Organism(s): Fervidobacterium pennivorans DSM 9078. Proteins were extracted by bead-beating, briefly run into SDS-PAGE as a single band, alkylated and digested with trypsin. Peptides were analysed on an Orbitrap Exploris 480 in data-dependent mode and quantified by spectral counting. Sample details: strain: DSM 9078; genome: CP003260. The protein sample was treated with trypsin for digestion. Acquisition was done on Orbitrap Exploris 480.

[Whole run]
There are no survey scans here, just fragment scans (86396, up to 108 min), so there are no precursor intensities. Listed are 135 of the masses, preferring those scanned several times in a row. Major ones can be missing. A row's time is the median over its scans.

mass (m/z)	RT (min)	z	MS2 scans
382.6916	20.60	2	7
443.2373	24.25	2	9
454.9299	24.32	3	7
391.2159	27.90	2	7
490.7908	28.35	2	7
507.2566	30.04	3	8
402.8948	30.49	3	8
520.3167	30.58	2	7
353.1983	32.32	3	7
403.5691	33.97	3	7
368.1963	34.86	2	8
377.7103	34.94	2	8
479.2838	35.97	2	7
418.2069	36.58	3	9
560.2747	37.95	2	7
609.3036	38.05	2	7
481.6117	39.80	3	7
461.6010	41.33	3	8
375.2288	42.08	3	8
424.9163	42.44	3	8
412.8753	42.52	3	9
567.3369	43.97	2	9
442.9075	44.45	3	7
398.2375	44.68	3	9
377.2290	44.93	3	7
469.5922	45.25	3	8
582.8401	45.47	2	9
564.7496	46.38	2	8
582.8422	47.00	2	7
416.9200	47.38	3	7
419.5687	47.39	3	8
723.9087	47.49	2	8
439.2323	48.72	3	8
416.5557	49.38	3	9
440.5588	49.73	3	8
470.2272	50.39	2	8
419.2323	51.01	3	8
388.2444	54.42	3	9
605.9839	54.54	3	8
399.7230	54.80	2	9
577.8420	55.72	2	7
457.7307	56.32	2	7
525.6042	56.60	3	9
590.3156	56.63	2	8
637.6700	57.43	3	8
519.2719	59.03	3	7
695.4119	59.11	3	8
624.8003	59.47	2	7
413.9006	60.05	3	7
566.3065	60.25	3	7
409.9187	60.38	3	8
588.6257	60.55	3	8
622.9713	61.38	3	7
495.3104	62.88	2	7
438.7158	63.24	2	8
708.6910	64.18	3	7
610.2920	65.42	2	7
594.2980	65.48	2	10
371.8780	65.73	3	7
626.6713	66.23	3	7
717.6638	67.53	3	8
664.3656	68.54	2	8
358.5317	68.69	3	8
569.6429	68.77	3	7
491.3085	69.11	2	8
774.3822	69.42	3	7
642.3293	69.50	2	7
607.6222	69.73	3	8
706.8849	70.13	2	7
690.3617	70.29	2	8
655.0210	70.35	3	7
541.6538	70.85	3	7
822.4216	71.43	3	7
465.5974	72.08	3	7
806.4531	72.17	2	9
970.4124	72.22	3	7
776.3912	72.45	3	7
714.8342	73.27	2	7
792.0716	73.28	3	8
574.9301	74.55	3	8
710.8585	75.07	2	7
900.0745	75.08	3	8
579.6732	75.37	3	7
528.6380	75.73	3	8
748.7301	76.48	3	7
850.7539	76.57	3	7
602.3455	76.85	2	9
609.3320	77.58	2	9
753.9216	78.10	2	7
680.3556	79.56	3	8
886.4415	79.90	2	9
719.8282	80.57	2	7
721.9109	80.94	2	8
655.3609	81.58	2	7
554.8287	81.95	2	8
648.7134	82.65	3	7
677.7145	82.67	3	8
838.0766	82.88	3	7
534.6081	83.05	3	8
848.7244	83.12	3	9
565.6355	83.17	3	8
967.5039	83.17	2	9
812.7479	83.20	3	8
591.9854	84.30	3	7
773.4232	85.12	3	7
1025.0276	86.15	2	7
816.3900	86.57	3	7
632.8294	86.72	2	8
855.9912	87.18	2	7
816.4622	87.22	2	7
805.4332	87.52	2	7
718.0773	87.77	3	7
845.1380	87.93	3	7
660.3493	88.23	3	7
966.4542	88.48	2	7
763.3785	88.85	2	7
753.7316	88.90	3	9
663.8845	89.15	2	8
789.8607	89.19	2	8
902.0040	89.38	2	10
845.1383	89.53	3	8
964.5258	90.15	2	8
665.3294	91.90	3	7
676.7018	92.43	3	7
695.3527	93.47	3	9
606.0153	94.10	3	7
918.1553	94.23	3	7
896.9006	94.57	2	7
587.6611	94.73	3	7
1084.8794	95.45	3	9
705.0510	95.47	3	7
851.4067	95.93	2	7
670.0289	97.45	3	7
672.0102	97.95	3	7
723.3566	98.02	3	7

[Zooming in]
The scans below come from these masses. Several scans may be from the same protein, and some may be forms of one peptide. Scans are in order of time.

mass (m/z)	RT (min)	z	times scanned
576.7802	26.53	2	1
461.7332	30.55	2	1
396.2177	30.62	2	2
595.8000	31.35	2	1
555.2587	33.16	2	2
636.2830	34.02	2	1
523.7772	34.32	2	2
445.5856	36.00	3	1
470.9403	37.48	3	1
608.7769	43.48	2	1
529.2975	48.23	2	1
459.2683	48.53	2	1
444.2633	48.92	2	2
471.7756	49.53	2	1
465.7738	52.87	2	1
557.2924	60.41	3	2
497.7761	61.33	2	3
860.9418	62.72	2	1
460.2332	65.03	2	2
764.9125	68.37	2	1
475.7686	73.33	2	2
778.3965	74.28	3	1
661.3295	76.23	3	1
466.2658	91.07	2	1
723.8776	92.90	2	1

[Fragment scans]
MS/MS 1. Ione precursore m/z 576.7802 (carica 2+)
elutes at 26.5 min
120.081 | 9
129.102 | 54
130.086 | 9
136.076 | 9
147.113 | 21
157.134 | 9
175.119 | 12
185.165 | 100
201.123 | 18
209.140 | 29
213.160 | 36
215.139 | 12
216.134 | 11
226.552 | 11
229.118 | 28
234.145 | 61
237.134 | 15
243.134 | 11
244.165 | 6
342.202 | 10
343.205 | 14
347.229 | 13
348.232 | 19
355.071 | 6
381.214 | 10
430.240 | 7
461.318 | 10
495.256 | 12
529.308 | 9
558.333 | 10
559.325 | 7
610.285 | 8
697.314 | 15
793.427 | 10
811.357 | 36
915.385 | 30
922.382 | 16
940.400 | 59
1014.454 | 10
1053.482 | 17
Sequence: VLENSDNFSK, probability 0.99
Source protein: Phosphohydrolase (Ferpe_1640, H9UDV5)
Peak identities:
y1	147.11
y2	234.15
y3	381.21
y4	495.26
y5	610.29
y6	697.31
y7	811.36
y8	940.40
y9	1053.48
b2	213.16
b3	342.20
y1-H2O	129.10
y1-NH3	130.09
y2-H2O	216.13
y8-H2O	922.38
a2	185.17
internal LE-CO	215.14
internal LE	243.13
immonium F	120.08

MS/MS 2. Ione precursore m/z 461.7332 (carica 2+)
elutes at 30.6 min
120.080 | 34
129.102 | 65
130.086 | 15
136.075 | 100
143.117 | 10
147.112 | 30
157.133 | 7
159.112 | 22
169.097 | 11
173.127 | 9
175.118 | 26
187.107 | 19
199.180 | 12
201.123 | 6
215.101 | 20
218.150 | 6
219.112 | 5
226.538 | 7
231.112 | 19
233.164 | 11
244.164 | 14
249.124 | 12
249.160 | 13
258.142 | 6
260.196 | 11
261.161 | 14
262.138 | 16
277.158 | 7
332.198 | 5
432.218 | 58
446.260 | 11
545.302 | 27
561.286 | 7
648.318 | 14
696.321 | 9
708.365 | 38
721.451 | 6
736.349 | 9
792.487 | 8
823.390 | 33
Sequence: VDYIGAER, probability 0.99
Source protein: Phosphohydrolase (Ferpe_1640, H9UDV5)
Peak identities:
y1	175.12
y4	432.22
y5	545.30
y6	708.37
y7	823.39
b2	215.10
a2	187.11
immonium Y	136.08

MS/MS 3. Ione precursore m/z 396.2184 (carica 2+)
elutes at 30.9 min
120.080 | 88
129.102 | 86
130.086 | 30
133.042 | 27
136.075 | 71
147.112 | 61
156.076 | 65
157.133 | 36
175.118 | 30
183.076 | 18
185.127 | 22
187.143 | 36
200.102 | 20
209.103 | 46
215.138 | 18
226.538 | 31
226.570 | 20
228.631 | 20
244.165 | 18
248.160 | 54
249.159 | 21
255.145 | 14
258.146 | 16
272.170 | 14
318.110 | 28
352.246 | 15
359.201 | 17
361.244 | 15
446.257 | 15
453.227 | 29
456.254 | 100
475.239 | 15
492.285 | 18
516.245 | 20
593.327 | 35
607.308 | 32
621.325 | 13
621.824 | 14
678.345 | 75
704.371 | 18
Sequence: MIDATIK, probability 0.25; else LASSTGQK, probability 0.10
Different peptides fit this precursor.
Source protein: a variant or close relative of Phosphohydrolase (Ferpe_1640, H9UDV5), if the peptide is right
Peak identities (best match):
y1	147.11
y3	361.24
y1-H2O	129.10
y1-NH3	130.09

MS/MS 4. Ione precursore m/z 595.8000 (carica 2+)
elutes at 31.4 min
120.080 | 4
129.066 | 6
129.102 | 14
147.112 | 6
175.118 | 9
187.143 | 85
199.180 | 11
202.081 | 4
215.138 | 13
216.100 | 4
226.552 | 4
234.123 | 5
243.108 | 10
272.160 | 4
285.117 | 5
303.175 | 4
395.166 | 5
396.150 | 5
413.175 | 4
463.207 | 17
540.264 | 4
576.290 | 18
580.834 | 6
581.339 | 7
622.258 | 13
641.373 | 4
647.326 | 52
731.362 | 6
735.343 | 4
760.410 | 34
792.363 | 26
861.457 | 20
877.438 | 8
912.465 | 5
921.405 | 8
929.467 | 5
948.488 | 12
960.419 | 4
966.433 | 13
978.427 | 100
Sequence: AGNSTIAIC[+57.0215]AGR, probability 0.99
Source protein: Phosphohydrolase (Ferpe_1640, H9UDV5)
Peak identities:
y1	175.12
y3	303.18
y4	463.21
y5	576.29
y6	647.33
y7	760.41
y8	861.46
y9	948.49
b2	129.07
b3	243.11
b5-H2O	413.18

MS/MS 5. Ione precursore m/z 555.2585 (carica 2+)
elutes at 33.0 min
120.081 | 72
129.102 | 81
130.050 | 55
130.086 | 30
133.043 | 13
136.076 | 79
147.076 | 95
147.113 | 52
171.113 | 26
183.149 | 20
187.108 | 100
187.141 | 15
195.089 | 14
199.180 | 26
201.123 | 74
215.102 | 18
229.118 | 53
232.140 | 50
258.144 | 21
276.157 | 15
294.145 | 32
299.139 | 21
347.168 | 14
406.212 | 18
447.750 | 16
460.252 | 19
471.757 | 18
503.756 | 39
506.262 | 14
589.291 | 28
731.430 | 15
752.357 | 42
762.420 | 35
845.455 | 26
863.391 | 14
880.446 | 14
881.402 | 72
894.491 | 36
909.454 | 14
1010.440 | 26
Sequence: VEEYEIDGR, probability 0.99
Source protein: tRNA-splicing ligase RtcB (rtcB, H9UAR5)
Peak identities:
y2	232.14
y3	347.17
y4	460.25
y5	589.29
y6	752.36
y7	881.40
y8	1010.44
b2	229.12
y7-H2O	863.39
a2	201.12
immonium Y	136.08

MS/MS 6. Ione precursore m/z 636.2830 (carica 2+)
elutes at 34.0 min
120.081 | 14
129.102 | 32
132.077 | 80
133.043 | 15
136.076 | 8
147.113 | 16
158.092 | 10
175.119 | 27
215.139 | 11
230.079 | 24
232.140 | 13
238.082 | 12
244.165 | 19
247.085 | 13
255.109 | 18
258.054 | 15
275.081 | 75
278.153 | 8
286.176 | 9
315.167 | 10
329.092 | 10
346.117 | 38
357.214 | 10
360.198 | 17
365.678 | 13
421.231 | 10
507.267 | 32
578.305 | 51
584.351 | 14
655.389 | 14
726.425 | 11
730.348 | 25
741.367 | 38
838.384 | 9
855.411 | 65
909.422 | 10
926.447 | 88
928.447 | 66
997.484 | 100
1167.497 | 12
Sequence: NC[+57.0215]AANYAFANR, probability 0.99
Source protein: tRNA-splicing ligase RtcB (rtcB, H9UAR5)
Peak identities:
y1	175.12
y3	360.20
y4	507.27
y5	578.31
y6	741.37
y7	855.41
y8	926.45
y9	997.48
b2	275.08
b3	346.12
y1-NH3	158.09
y7-NH3	838.38
y8-NH3	909.42
b2-NH3	258.05
b3-NH3	329.09
a2	247.09
immonium F	120.08
immonium C(cam)	133.04
immonium Y	136.08

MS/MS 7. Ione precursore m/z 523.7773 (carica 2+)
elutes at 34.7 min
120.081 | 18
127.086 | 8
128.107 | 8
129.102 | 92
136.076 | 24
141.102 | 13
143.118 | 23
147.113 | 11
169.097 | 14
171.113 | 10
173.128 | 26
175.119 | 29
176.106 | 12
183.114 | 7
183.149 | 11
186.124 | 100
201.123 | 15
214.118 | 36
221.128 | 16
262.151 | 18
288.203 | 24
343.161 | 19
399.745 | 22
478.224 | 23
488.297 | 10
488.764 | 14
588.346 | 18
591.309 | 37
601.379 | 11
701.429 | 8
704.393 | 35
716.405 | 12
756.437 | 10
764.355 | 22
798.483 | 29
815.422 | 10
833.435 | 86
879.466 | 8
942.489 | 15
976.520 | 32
Sequence: NVEIISESR, probability 0.99
Source protein: Phosphohydrolase (Ferpe_1640, H9UDV5)
Peak identities:
y1	175.12
y2	262.15
y4	478.22
y5	591.31
y6	704.39
y7	833.44
b2	214.12
b3	343.16
y7-H2O	815.42
a2	186.12
internal IS-CO	173.13
internal IS-H2O	183.11
internal IS	201.12

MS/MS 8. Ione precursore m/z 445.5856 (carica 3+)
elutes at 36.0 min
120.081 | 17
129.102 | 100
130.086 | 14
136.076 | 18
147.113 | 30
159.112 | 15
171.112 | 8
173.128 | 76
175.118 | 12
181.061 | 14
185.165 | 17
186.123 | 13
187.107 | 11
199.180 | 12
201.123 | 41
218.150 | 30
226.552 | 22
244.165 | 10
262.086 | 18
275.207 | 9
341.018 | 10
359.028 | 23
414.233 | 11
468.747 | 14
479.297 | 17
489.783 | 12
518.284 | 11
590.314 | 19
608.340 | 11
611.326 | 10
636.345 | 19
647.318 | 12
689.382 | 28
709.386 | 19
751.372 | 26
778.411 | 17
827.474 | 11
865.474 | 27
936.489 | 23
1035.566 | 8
Sequence: ISVVGKDGIYQR, probability 0.99
Source protein: Phosphohydrolase (Ferpe_1640, H9UDV5)
Peak identities:
y1	175.12
y5	636.35
y6	751.37
y8	936.49
y8^2+	468.75
y9	1035.57
y9^2+	518.28
y11^2+	611.33
b2	201.12
a2	173.13
internal KDGI	414.23
immonium Y	136.08

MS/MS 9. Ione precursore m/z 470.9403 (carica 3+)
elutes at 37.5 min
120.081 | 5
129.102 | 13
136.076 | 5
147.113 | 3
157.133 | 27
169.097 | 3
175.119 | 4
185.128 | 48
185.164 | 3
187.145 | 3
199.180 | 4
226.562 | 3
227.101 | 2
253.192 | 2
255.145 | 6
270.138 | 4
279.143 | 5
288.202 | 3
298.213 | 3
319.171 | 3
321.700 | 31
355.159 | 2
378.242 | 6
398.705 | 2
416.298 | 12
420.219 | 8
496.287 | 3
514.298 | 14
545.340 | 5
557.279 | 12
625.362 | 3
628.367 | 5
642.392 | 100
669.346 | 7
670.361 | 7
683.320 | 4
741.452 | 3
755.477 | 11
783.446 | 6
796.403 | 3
Sequence: KGDITILIHTGSR, probability 0.99
Source protein: tRNA-splicing ligase RtcB (rtcB, H9UAR5)
Peak identities:
y1	175.12
y3	319.17
y4	420.22
y5	557.28
y5^2+	279.14
y6	670.36
y7	783.45
b6	628.37
b7	741.45
y5-H2O^2+	270.14
b2-NH3	169.10
Likely co-fragmented peptide: ALIPEIRK, charge 2, m/z 470.30; its peaks: y1 147.11, b2 185.13, b3 298.21, y3 416.30, y4 545.34, y5 642.39, y6 755.48

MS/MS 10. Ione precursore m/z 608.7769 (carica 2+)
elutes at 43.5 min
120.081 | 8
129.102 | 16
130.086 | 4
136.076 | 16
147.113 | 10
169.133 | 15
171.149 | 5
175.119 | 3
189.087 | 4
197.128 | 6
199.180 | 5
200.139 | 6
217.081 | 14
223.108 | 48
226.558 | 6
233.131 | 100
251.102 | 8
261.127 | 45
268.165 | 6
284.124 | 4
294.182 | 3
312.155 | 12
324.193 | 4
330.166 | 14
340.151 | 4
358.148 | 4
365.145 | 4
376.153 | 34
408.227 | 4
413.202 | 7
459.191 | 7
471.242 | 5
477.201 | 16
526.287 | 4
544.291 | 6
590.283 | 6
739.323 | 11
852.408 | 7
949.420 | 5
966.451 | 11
Sequence: SYNLESDNFK, probability 0.99
Source protein: Phosphohydrolase (Ferpe_1640, H9UDV5)
Peak identities:
y1	147.11
y2	294.18
y3	408.23
y6	739.32
y7	852.41
y8	966.45
b2	251.10
b3	365.15
y1-H2O	129.10
y1-NH3	130.09
y8-NH3	949.42
a2	223.11
internal LES-H2O	312.16
internal LES	330.17
immonium F	120.08
immonium Y	136.08

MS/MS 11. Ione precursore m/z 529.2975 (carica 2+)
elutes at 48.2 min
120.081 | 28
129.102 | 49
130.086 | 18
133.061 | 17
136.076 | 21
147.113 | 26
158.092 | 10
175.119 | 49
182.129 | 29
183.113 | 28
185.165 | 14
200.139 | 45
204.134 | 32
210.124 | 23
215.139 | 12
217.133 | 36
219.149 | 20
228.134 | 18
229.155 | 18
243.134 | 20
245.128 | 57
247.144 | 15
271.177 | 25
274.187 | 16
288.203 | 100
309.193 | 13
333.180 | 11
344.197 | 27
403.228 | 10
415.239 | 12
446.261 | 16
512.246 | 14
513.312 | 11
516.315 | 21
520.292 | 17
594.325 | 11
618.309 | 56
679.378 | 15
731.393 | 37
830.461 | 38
Sequence: QVVIGDLEGK, probability 0.99
Source protein: Phosphohydrolase (Ferpe_1640, H9UDV5)
Peak identities:
y1	147.11
y2	204.13
y3	333.18
y4	446.26
y6	618.31
y7	731.39
y8	830.46
b2	228.13
y1-H2O	129.10
y1-NH3	130.09
b2-H2O	210.12
b3-H2O	309.19
b6-H2O	594.33
a2	200.14
precursor-H2O^2+	520.29

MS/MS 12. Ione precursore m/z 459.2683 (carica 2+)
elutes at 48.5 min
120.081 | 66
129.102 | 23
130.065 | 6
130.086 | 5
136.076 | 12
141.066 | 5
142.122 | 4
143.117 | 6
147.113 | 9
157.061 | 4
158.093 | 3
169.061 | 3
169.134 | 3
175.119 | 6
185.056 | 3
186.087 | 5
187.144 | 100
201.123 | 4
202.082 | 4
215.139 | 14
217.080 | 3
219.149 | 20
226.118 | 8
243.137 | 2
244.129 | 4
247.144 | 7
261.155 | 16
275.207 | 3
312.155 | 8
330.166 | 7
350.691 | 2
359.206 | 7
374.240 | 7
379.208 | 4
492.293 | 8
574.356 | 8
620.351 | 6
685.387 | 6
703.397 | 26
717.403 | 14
Sequence: TIESLLNK, probability 0.99
Source protein: Phosphohydrolase (Ferpe_1640, H9UDV5)
Peak identities:
y1	147.11
y2	261.16
y3	374.24
y5	574.36
y6	703.40
b2	215.14
y1-H2O	129.10
y1-NH3	130.09
y2-NH3	244.13
y6-H2O	685.39
a2	187.14
internal SL	201.12
internal ES	217.08
internal IES-H2O	312.16
internal IES	330.17

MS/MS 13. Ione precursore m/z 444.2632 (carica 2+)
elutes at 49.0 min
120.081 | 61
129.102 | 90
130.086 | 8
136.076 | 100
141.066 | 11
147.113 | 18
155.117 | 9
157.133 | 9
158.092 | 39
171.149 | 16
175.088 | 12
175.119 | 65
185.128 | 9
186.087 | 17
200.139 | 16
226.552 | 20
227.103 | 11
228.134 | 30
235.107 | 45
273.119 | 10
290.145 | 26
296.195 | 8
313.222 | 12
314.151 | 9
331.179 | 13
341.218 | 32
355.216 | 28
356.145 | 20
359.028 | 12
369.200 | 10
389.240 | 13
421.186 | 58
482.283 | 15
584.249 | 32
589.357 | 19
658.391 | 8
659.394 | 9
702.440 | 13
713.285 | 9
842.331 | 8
Sequence: NALSIIEK, probability 0.90
Source protein: Phosphohydrolase (Ferpe_1640, H9UDV5)
Peak identities:
y1	147.11
y3	389.24
y5	589.36
y6	702.44
b2	186.09
y1-H2O	129.10
y1-NH3	130.09
a2	158.09

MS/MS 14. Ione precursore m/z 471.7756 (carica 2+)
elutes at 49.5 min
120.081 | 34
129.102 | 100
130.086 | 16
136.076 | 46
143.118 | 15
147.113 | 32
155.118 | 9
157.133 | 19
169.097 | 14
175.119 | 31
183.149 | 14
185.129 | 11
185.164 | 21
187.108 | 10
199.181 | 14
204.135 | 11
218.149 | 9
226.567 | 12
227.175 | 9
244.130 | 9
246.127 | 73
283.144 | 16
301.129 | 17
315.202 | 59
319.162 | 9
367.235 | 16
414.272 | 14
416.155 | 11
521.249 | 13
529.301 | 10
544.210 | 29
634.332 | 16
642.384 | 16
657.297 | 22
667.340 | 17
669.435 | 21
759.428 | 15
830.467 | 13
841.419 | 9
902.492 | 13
Sequence: C[+57.0215]IPLGVVKG, probability 0.90
Source protein: tRNA-splicing ligase RtcB (rtcB, H9UAR5)
Peak identities:
y2	204.14
y7	669.44
y2-NH3	187.11
a2	246.13
Likely co-fragmented peptide: YHDQIIIDVPAK, charge 3, m/z 471.26; its peaks: y1 147.11, y2 218.15, b2 301.13, y3 315.20, y4 414.27, b3 416.16, y5 529.30, y6 642.38, b5 657.30

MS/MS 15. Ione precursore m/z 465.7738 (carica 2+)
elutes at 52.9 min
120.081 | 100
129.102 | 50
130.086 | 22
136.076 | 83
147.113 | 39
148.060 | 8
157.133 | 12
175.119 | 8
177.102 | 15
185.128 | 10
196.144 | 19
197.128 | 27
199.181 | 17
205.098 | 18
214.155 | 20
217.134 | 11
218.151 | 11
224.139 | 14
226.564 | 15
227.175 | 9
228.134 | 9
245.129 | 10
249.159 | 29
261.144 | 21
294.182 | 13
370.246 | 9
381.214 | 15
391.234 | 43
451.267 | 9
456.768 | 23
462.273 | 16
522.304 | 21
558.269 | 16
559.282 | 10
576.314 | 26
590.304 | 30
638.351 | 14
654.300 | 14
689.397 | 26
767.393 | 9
Sequence: QLINAPFK, probability 0.99
Source protein: tRNA-splicing ligase RtcB (rtcB, H9UAR5)
Peak identities:
y1	147.11
y2	294.18
y3	391.23
y4	462.27
y5	576.31
y6	689.40
y1-H2O	129.10
y1-NH3	130.09
y5-NH3	559.28
b2-H2O	224.14
b4-H2O	451.27
b5-H2O	522.30
a2	214.16
precursor-H2O^2+	456.77
internal LI-CO	199.18
internal PF-CO	217.13
internal LI	227.18
internal IN	228.13
internal PF	245.13
immonium F	120.08

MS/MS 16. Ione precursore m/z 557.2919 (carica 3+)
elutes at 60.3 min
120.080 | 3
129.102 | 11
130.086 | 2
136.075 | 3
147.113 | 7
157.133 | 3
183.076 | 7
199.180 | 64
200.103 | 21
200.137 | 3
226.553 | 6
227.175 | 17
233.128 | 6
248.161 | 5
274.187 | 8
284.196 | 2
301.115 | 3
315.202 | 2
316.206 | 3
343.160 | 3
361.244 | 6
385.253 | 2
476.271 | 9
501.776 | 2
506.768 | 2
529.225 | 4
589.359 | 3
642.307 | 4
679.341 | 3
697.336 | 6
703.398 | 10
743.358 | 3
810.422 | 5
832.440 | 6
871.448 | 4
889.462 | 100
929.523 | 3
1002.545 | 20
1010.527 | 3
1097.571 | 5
Sequence: AQIPYSSLLGNHDVR, probability 0.99
Source protein: Phosphohydrolase (Ferpe_1640, H9UDV5)
Peak identities:
y2	274.19
y6	697.34
y7	810.42
y9	1010.53
y10	1097.57
y12^2+	679.34
b2	200.10
b2-NH3	183.08
immonium Y	136.08

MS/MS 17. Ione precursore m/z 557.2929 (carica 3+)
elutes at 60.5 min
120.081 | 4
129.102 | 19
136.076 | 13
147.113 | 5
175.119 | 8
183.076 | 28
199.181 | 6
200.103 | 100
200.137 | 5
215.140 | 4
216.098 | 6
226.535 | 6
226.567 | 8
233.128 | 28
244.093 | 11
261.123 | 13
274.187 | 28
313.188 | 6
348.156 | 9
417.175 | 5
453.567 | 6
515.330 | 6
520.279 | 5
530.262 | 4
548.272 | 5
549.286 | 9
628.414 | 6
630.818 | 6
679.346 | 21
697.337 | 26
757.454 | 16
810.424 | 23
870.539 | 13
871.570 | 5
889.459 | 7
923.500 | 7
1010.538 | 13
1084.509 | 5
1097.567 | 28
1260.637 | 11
Same precursor as scan 16 and at about the same time. Shared peaks include that scan's b2, y2, y6, y7, y9, y10 and y12^2+.
Sequence: AQIPYSSLLGNHDVR, probability 0.99
Source protein: Phosphohydrolase (Ferpe_1640, H9UDV5)
Peak identities:
y1	175.12
y2	274.19
y6	697.34
y7	810.42
y8	923.50
y9	1010.54
y10	1097.57
y10^2+	549.29
y11	1260.64
y11^2+	630.82
y12^2+	679.35
b2	200.10
b3	313.19
b2-NH3	183.08
internal PY-CO	233.13
internal PY	261.12
internal PYS	348.16
internal PYSSL	548.27
immonium Y	136.08
Likely co-fragmented peptide: NEIEIVQLR, charge 2, m/z 557.32; its peaks: b2 244.09, y4 515.33, y5 628.41, y6 757.45, y7 870.54

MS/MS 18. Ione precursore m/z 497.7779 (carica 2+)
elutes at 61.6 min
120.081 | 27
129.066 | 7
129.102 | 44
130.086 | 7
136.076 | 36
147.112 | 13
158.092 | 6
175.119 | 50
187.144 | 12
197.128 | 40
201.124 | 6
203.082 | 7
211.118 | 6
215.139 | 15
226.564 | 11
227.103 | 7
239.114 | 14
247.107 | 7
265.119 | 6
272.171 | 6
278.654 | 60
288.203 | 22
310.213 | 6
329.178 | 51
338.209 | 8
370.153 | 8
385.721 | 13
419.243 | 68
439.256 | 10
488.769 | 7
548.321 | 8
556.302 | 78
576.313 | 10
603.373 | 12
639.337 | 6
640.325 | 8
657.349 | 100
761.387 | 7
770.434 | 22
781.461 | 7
Sequence: [-17.0265]-QIITHMIR, probability 0.99
Source protein: tRNA-splicing ligase RtcB (rtcB, H9UAR5)
Peak identities:
y1	175.12
y2	288.20
y3	419.24
y4	556.30
y4^2+	278.65
y5	657.35
y5^2+	329.18
y6	770.43
y6^2+	385.72
b3	338.21
b4	439.26
b5	576.31
y1-NH3	158.09
y5-H2O	639.34
y5-NH3	640.33
a2	197.13
a3	310.21
a5	548.32
precursor-H2O^2+	488.77
internal IT-CO	187.14
internal TH-CO	211.12
internal IT	215.14
internal TH	239.11
internal THM	370.15

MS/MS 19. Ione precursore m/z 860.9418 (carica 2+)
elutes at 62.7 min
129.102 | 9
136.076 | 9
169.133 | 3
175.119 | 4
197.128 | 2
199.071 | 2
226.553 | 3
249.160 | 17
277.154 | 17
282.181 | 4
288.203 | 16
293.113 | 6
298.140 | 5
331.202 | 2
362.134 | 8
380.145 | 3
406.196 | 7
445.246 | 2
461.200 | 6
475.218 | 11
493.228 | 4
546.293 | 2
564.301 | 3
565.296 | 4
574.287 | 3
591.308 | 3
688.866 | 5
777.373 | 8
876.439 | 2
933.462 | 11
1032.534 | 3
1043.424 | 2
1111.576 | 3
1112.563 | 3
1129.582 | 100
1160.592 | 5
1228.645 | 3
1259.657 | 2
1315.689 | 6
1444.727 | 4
Sequence: IYESVPVGVGETSDLR, probability 0.99
Source protein: tRNA-splicing ligase RtcB (rtcB, H9UAR5)
Peak identities:
y1	175.12
y2	288.20
y5	591.31
y7	777.37
y8	876.44
y9	933.46
y10	1032.53
y11	1129.58
y11^2+	565.30
y12	1228.65
y13	1315.69
y14	1444.73
b2	277.15
b3	406.20
b4	493.23
y11-H2O	1111.58
b4-H2O	475.22
b5-H2O	574.29
b11-H2O	1112.56
a2	249.16
internal VP-CO	169.13
internal VP	197.13
internal YE	293.11
internal YES-H2O	362.13
internal YES	380.15
immonium Y	136.08

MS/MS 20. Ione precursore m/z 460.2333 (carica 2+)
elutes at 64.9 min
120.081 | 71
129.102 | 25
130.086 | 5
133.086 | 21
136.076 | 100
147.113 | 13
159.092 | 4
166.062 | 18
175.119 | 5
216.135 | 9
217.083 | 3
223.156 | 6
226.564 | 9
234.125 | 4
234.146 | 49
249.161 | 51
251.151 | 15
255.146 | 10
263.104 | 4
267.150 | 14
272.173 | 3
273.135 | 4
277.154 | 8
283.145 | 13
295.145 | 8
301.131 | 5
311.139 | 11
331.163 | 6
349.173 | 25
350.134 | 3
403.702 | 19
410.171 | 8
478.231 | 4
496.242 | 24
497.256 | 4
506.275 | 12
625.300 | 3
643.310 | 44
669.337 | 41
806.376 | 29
Sequence: IYFFDSK, probability 0.99
Source protein: Phosphohydrolase (Ferpe_1640, H9UDV5)
Peak identities:
y1	147.11
y2	234.15
y3	349.17
y4	496.24
y5	643.31
y6	806.38
b2	277.15
y1-H2O	129.10
y1-NH3	130.09
y2-H2O	216.14
y3-H2O	331.16
y4-H2O	478.23
y5-H2O	625.30
a2	249.16
internal FD	263.10
internal FF-CO	267.15
internal YF-CO	283.15
internal FF	295.15
internal YF	311.14
internal FDS	350.13
internal FFD	410.17
immonium F	120.08
immonium Y	136.08

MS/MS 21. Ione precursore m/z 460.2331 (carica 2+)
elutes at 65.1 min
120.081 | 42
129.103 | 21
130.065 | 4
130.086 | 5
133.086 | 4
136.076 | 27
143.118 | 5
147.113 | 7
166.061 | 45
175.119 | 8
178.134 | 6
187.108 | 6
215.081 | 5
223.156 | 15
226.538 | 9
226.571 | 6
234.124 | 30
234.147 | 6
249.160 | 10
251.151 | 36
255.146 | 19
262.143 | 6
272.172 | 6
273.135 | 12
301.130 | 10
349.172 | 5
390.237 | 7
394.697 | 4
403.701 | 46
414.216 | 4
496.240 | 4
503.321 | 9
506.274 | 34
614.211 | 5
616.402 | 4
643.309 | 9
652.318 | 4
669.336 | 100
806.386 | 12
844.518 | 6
Same precursor as scan 20 and at about the same time. Recurring here: that scan's y1, y2, y3, y4, y5 and y6.
Sequence: IYFFDSK, probability 0.99
Source protein: Phosphohydrolase (Ferpe_1640, H9UDV5)
Peak identities:
y1	147.11
y2	234.15
y3	349.17
y4	496.24
y5	643.31
y6	806.39
y1-H2O	129.10
y1-NH3	130.09
a2	249.16
immonium F	120.08
immonium Y	136.08
Likely co-fragmented peptide: NFGDVDLIIKDK, charge 3, m/z 459.59; its peaks: y3 390.24, y4 503.32, y5 616.40, y7 844.52

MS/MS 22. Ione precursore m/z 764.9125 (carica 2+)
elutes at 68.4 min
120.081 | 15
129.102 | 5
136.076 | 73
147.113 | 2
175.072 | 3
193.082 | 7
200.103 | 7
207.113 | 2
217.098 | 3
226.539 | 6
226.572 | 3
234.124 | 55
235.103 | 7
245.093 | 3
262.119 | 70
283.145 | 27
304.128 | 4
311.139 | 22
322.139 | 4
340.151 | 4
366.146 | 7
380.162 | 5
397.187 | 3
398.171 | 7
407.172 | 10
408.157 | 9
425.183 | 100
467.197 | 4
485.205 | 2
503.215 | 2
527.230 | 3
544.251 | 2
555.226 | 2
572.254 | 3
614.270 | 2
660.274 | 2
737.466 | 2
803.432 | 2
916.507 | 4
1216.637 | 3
Sequence: AQINWLEKELER, probability 0.30
Source protein: Phosphohydrolase (Ferpe_1640, H9UDV5), if the peptide is right
Peak identities:
y6	803.43
y7	916.51
y9	1216.64
b2	200.10

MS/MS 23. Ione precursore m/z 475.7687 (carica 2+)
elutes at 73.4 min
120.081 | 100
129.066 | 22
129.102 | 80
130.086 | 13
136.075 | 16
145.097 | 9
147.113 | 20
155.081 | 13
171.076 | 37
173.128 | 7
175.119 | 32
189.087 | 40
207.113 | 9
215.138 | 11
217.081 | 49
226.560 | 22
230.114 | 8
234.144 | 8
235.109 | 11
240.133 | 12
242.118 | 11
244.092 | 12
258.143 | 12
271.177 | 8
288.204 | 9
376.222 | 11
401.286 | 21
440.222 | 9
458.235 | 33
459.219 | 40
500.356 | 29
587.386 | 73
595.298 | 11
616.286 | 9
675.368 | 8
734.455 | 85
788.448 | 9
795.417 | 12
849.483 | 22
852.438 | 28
Sequence: TDFSVLLR, probability 0.99
Source protein: Phosphohydrolase (Ferpe_1640, H9UDV5)
Peak identities:
y1	175.12
y2	288.20
y3	401.29
y4	500.36
y5	587.39
y6	734.46
y7	849.48
b2	217.08
y2-NH3	271.18
a2	189.09
internal FS-CO	207.11
internal FS	235.11
immonium F	120.08

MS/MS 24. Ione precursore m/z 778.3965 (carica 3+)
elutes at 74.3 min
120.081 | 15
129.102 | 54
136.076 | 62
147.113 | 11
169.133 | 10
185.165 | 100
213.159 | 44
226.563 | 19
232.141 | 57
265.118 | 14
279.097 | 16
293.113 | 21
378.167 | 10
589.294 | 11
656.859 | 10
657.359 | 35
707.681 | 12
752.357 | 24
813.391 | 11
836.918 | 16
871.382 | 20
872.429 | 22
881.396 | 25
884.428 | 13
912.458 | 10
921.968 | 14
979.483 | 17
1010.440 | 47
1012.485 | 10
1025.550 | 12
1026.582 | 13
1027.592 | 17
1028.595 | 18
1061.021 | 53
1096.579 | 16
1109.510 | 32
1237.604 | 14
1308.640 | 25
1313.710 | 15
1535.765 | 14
Relative to scan 5, this peptide measures about 1223.67 Da heavier. The peaks in common include that scan's y2, y5, y6, y7 and y8.
Sequence: LVYDVAHNIAKVEEYEIDGR, probability 0.99
Source protein: tRNA-splicing ligase RtcB (rtcB, H9UAR5)
Peak identities:
y2	232.14
y5	589.29
y6	752.36
y7	881.40
y8	1010.44
y9	1109.51
y10	1237.60
y11	1308.64
y13	1535.77
y14^2+	836.92
y15^2+	872.43
y16^2+	921.97
y17^2+	979.48
y18^2+	1061.02
y18^3+	707.68
b2	213.16
b8	912.46
b9	1025.55
b10	1096.58
a2	185.17
internal EY-CO	265.12
internal YD	279.10
internal EY	293.11
internal VYD	378.17
immonium Y	136.08

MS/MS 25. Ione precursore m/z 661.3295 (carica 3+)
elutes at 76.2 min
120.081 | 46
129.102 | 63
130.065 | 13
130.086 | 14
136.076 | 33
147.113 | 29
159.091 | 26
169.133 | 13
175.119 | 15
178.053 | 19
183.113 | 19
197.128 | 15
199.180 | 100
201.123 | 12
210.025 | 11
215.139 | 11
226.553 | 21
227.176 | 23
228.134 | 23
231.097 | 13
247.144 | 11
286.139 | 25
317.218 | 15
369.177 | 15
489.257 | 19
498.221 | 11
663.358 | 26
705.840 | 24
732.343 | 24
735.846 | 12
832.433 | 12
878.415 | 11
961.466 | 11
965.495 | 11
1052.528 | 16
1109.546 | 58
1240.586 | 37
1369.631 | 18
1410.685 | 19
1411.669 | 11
Sequence: LLGDLTEMGSDEEFKGLK, probability 0.99
Source protein: Phosphohydrolase (Ferpe_1640, H9UDV5)
Peak identities:
y1	147.11
y3	317.22
y8	965.50
y9	1052.53
y10	1109.55
y11	1240.59
y12	1369.63
y13^2+	735.85
y16^2+	878.42
b2	227.18
y1-H2O	129.10
y1-NH3	130.09
a2	199.18
internal LT-H2O	197.13
internal LT	215.14
internal TE	231.10
internal LGD	286.14
immonium F	120.08

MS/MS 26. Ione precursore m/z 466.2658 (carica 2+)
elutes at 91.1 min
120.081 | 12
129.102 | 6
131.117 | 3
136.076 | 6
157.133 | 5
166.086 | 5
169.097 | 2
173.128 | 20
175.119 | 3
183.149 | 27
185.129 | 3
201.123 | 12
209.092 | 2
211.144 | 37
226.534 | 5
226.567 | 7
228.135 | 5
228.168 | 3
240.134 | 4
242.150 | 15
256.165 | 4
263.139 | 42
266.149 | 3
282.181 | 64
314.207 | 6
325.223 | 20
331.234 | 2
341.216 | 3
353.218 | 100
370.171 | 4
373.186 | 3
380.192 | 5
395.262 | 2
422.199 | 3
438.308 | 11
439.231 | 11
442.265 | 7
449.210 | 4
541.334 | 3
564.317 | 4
Sequence: SLLQVQPF, probability 0.99
Source protein: Phosphohydrolase (Ferpe_1640, H9UDV5)
Peak identities:
y1	166.09
y2	263.14
b2	201.12
b3	314.21
b4	442.27
b5	541.33
y3-H2O	373.19
a2	173.13
internal LQV	341.22
immonium F	120.08

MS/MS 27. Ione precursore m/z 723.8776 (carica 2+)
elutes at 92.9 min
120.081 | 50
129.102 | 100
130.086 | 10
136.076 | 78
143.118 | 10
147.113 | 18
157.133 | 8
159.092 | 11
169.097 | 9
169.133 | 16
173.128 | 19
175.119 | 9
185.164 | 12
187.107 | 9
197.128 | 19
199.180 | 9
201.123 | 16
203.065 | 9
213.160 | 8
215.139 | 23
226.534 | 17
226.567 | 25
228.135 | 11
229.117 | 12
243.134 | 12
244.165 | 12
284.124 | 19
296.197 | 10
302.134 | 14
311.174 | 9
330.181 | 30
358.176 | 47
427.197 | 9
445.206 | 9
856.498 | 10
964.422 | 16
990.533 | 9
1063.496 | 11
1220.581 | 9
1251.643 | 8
Sequence: not identified

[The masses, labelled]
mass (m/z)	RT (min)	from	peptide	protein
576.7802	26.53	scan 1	VLENSDNFSK	Phosphohydrolase (H9UDV5)
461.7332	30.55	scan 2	VDYIGAER	Phosphohydrolase (H9UDV5)
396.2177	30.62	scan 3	MIDATIK (only a guess)	a variant or close relative of Phosphohydrolase (H9UDV5), if the peptide is right
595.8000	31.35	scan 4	AGNSTIAIC[+57.0215]AGR	Phosphohydrolase (H9UDV5)
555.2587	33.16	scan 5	VEEYEIDGR	rtcB
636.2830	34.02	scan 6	NC[+57.0215]AANYAFANR	rtcB
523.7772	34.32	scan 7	NVEIISESR	Phosphohydrolase (H9UDV5)
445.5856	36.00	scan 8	ISVVGKDGIYQR	Phosphohydrolase (H9UDV5)
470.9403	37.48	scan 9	KGDITILIHTGSR	rtcB
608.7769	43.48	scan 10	SYNLESDNFK	Phosphohydrolase (H9UDV5)
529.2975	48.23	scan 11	QVVIGDLEGK	Phosphohydrolase (H9UDV5)
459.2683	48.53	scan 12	TIESLLNK	Phosphohydrolase (H9UDV5)
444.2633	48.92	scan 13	NALSIIEK	Phosphohydrolase (H9UDV5)
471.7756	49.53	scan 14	C[+57.0215]IPLGVVKG	rtcB
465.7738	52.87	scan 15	QLINAPFK	rtcB
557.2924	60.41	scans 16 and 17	AQIPYSSLLGNHDVR	Phosphohydrolase (H9UDV5)
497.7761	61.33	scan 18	[-17.0265]-QIITHMIR	rtcB
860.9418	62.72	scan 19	IYESVPVGVGETSDLR	rtcB
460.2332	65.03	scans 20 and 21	IYFFDSK	Phosphohydrolase (H9UDV5)
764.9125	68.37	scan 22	AQINWLEKELER (only a guess)	Phosphohydrolase (H9UDV5), if the peptide is right
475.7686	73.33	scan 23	TDFSVLLR	Phosphohydrolase (H9UDV5)
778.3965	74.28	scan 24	LVYDVAHNIAKVEEYEIDGR	rtcB
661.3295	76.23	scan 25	LLGDLTEMGSDEEFKGLK	Phosphohydrolase (H9UDV5)
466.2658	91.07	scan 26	SLLQVQPF	Phosphohydrolase (H9UDV5)
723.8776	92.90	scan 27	unlabelled	-

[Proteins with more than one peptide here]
- Scans 1, 2, 4, 7, 8, 10, 11, 12, 13, 16, 17, 20, 21, 23, 25 and 26: 14 peptides of Phosphohydrolase (Ferpe_1640, H9UDV5). These scans cover residues 57-64, 75-115, 125-134, 263-272, 308-315, 350-369, 436-444, 452-468, 486-497 and 517-524 of its 710 residues. Scans 3 and 22 may belong here too.
- Scans 5, 6, 9, 14, 15, 18, 19 and 24: 8 peptides of tRNA-splicing ligase RtcB (rtcB, H9UAR5). These scans cover residues 119-134, 222-234, 263-270, 282-300, 313-332 and 463-471 of its 471 residues.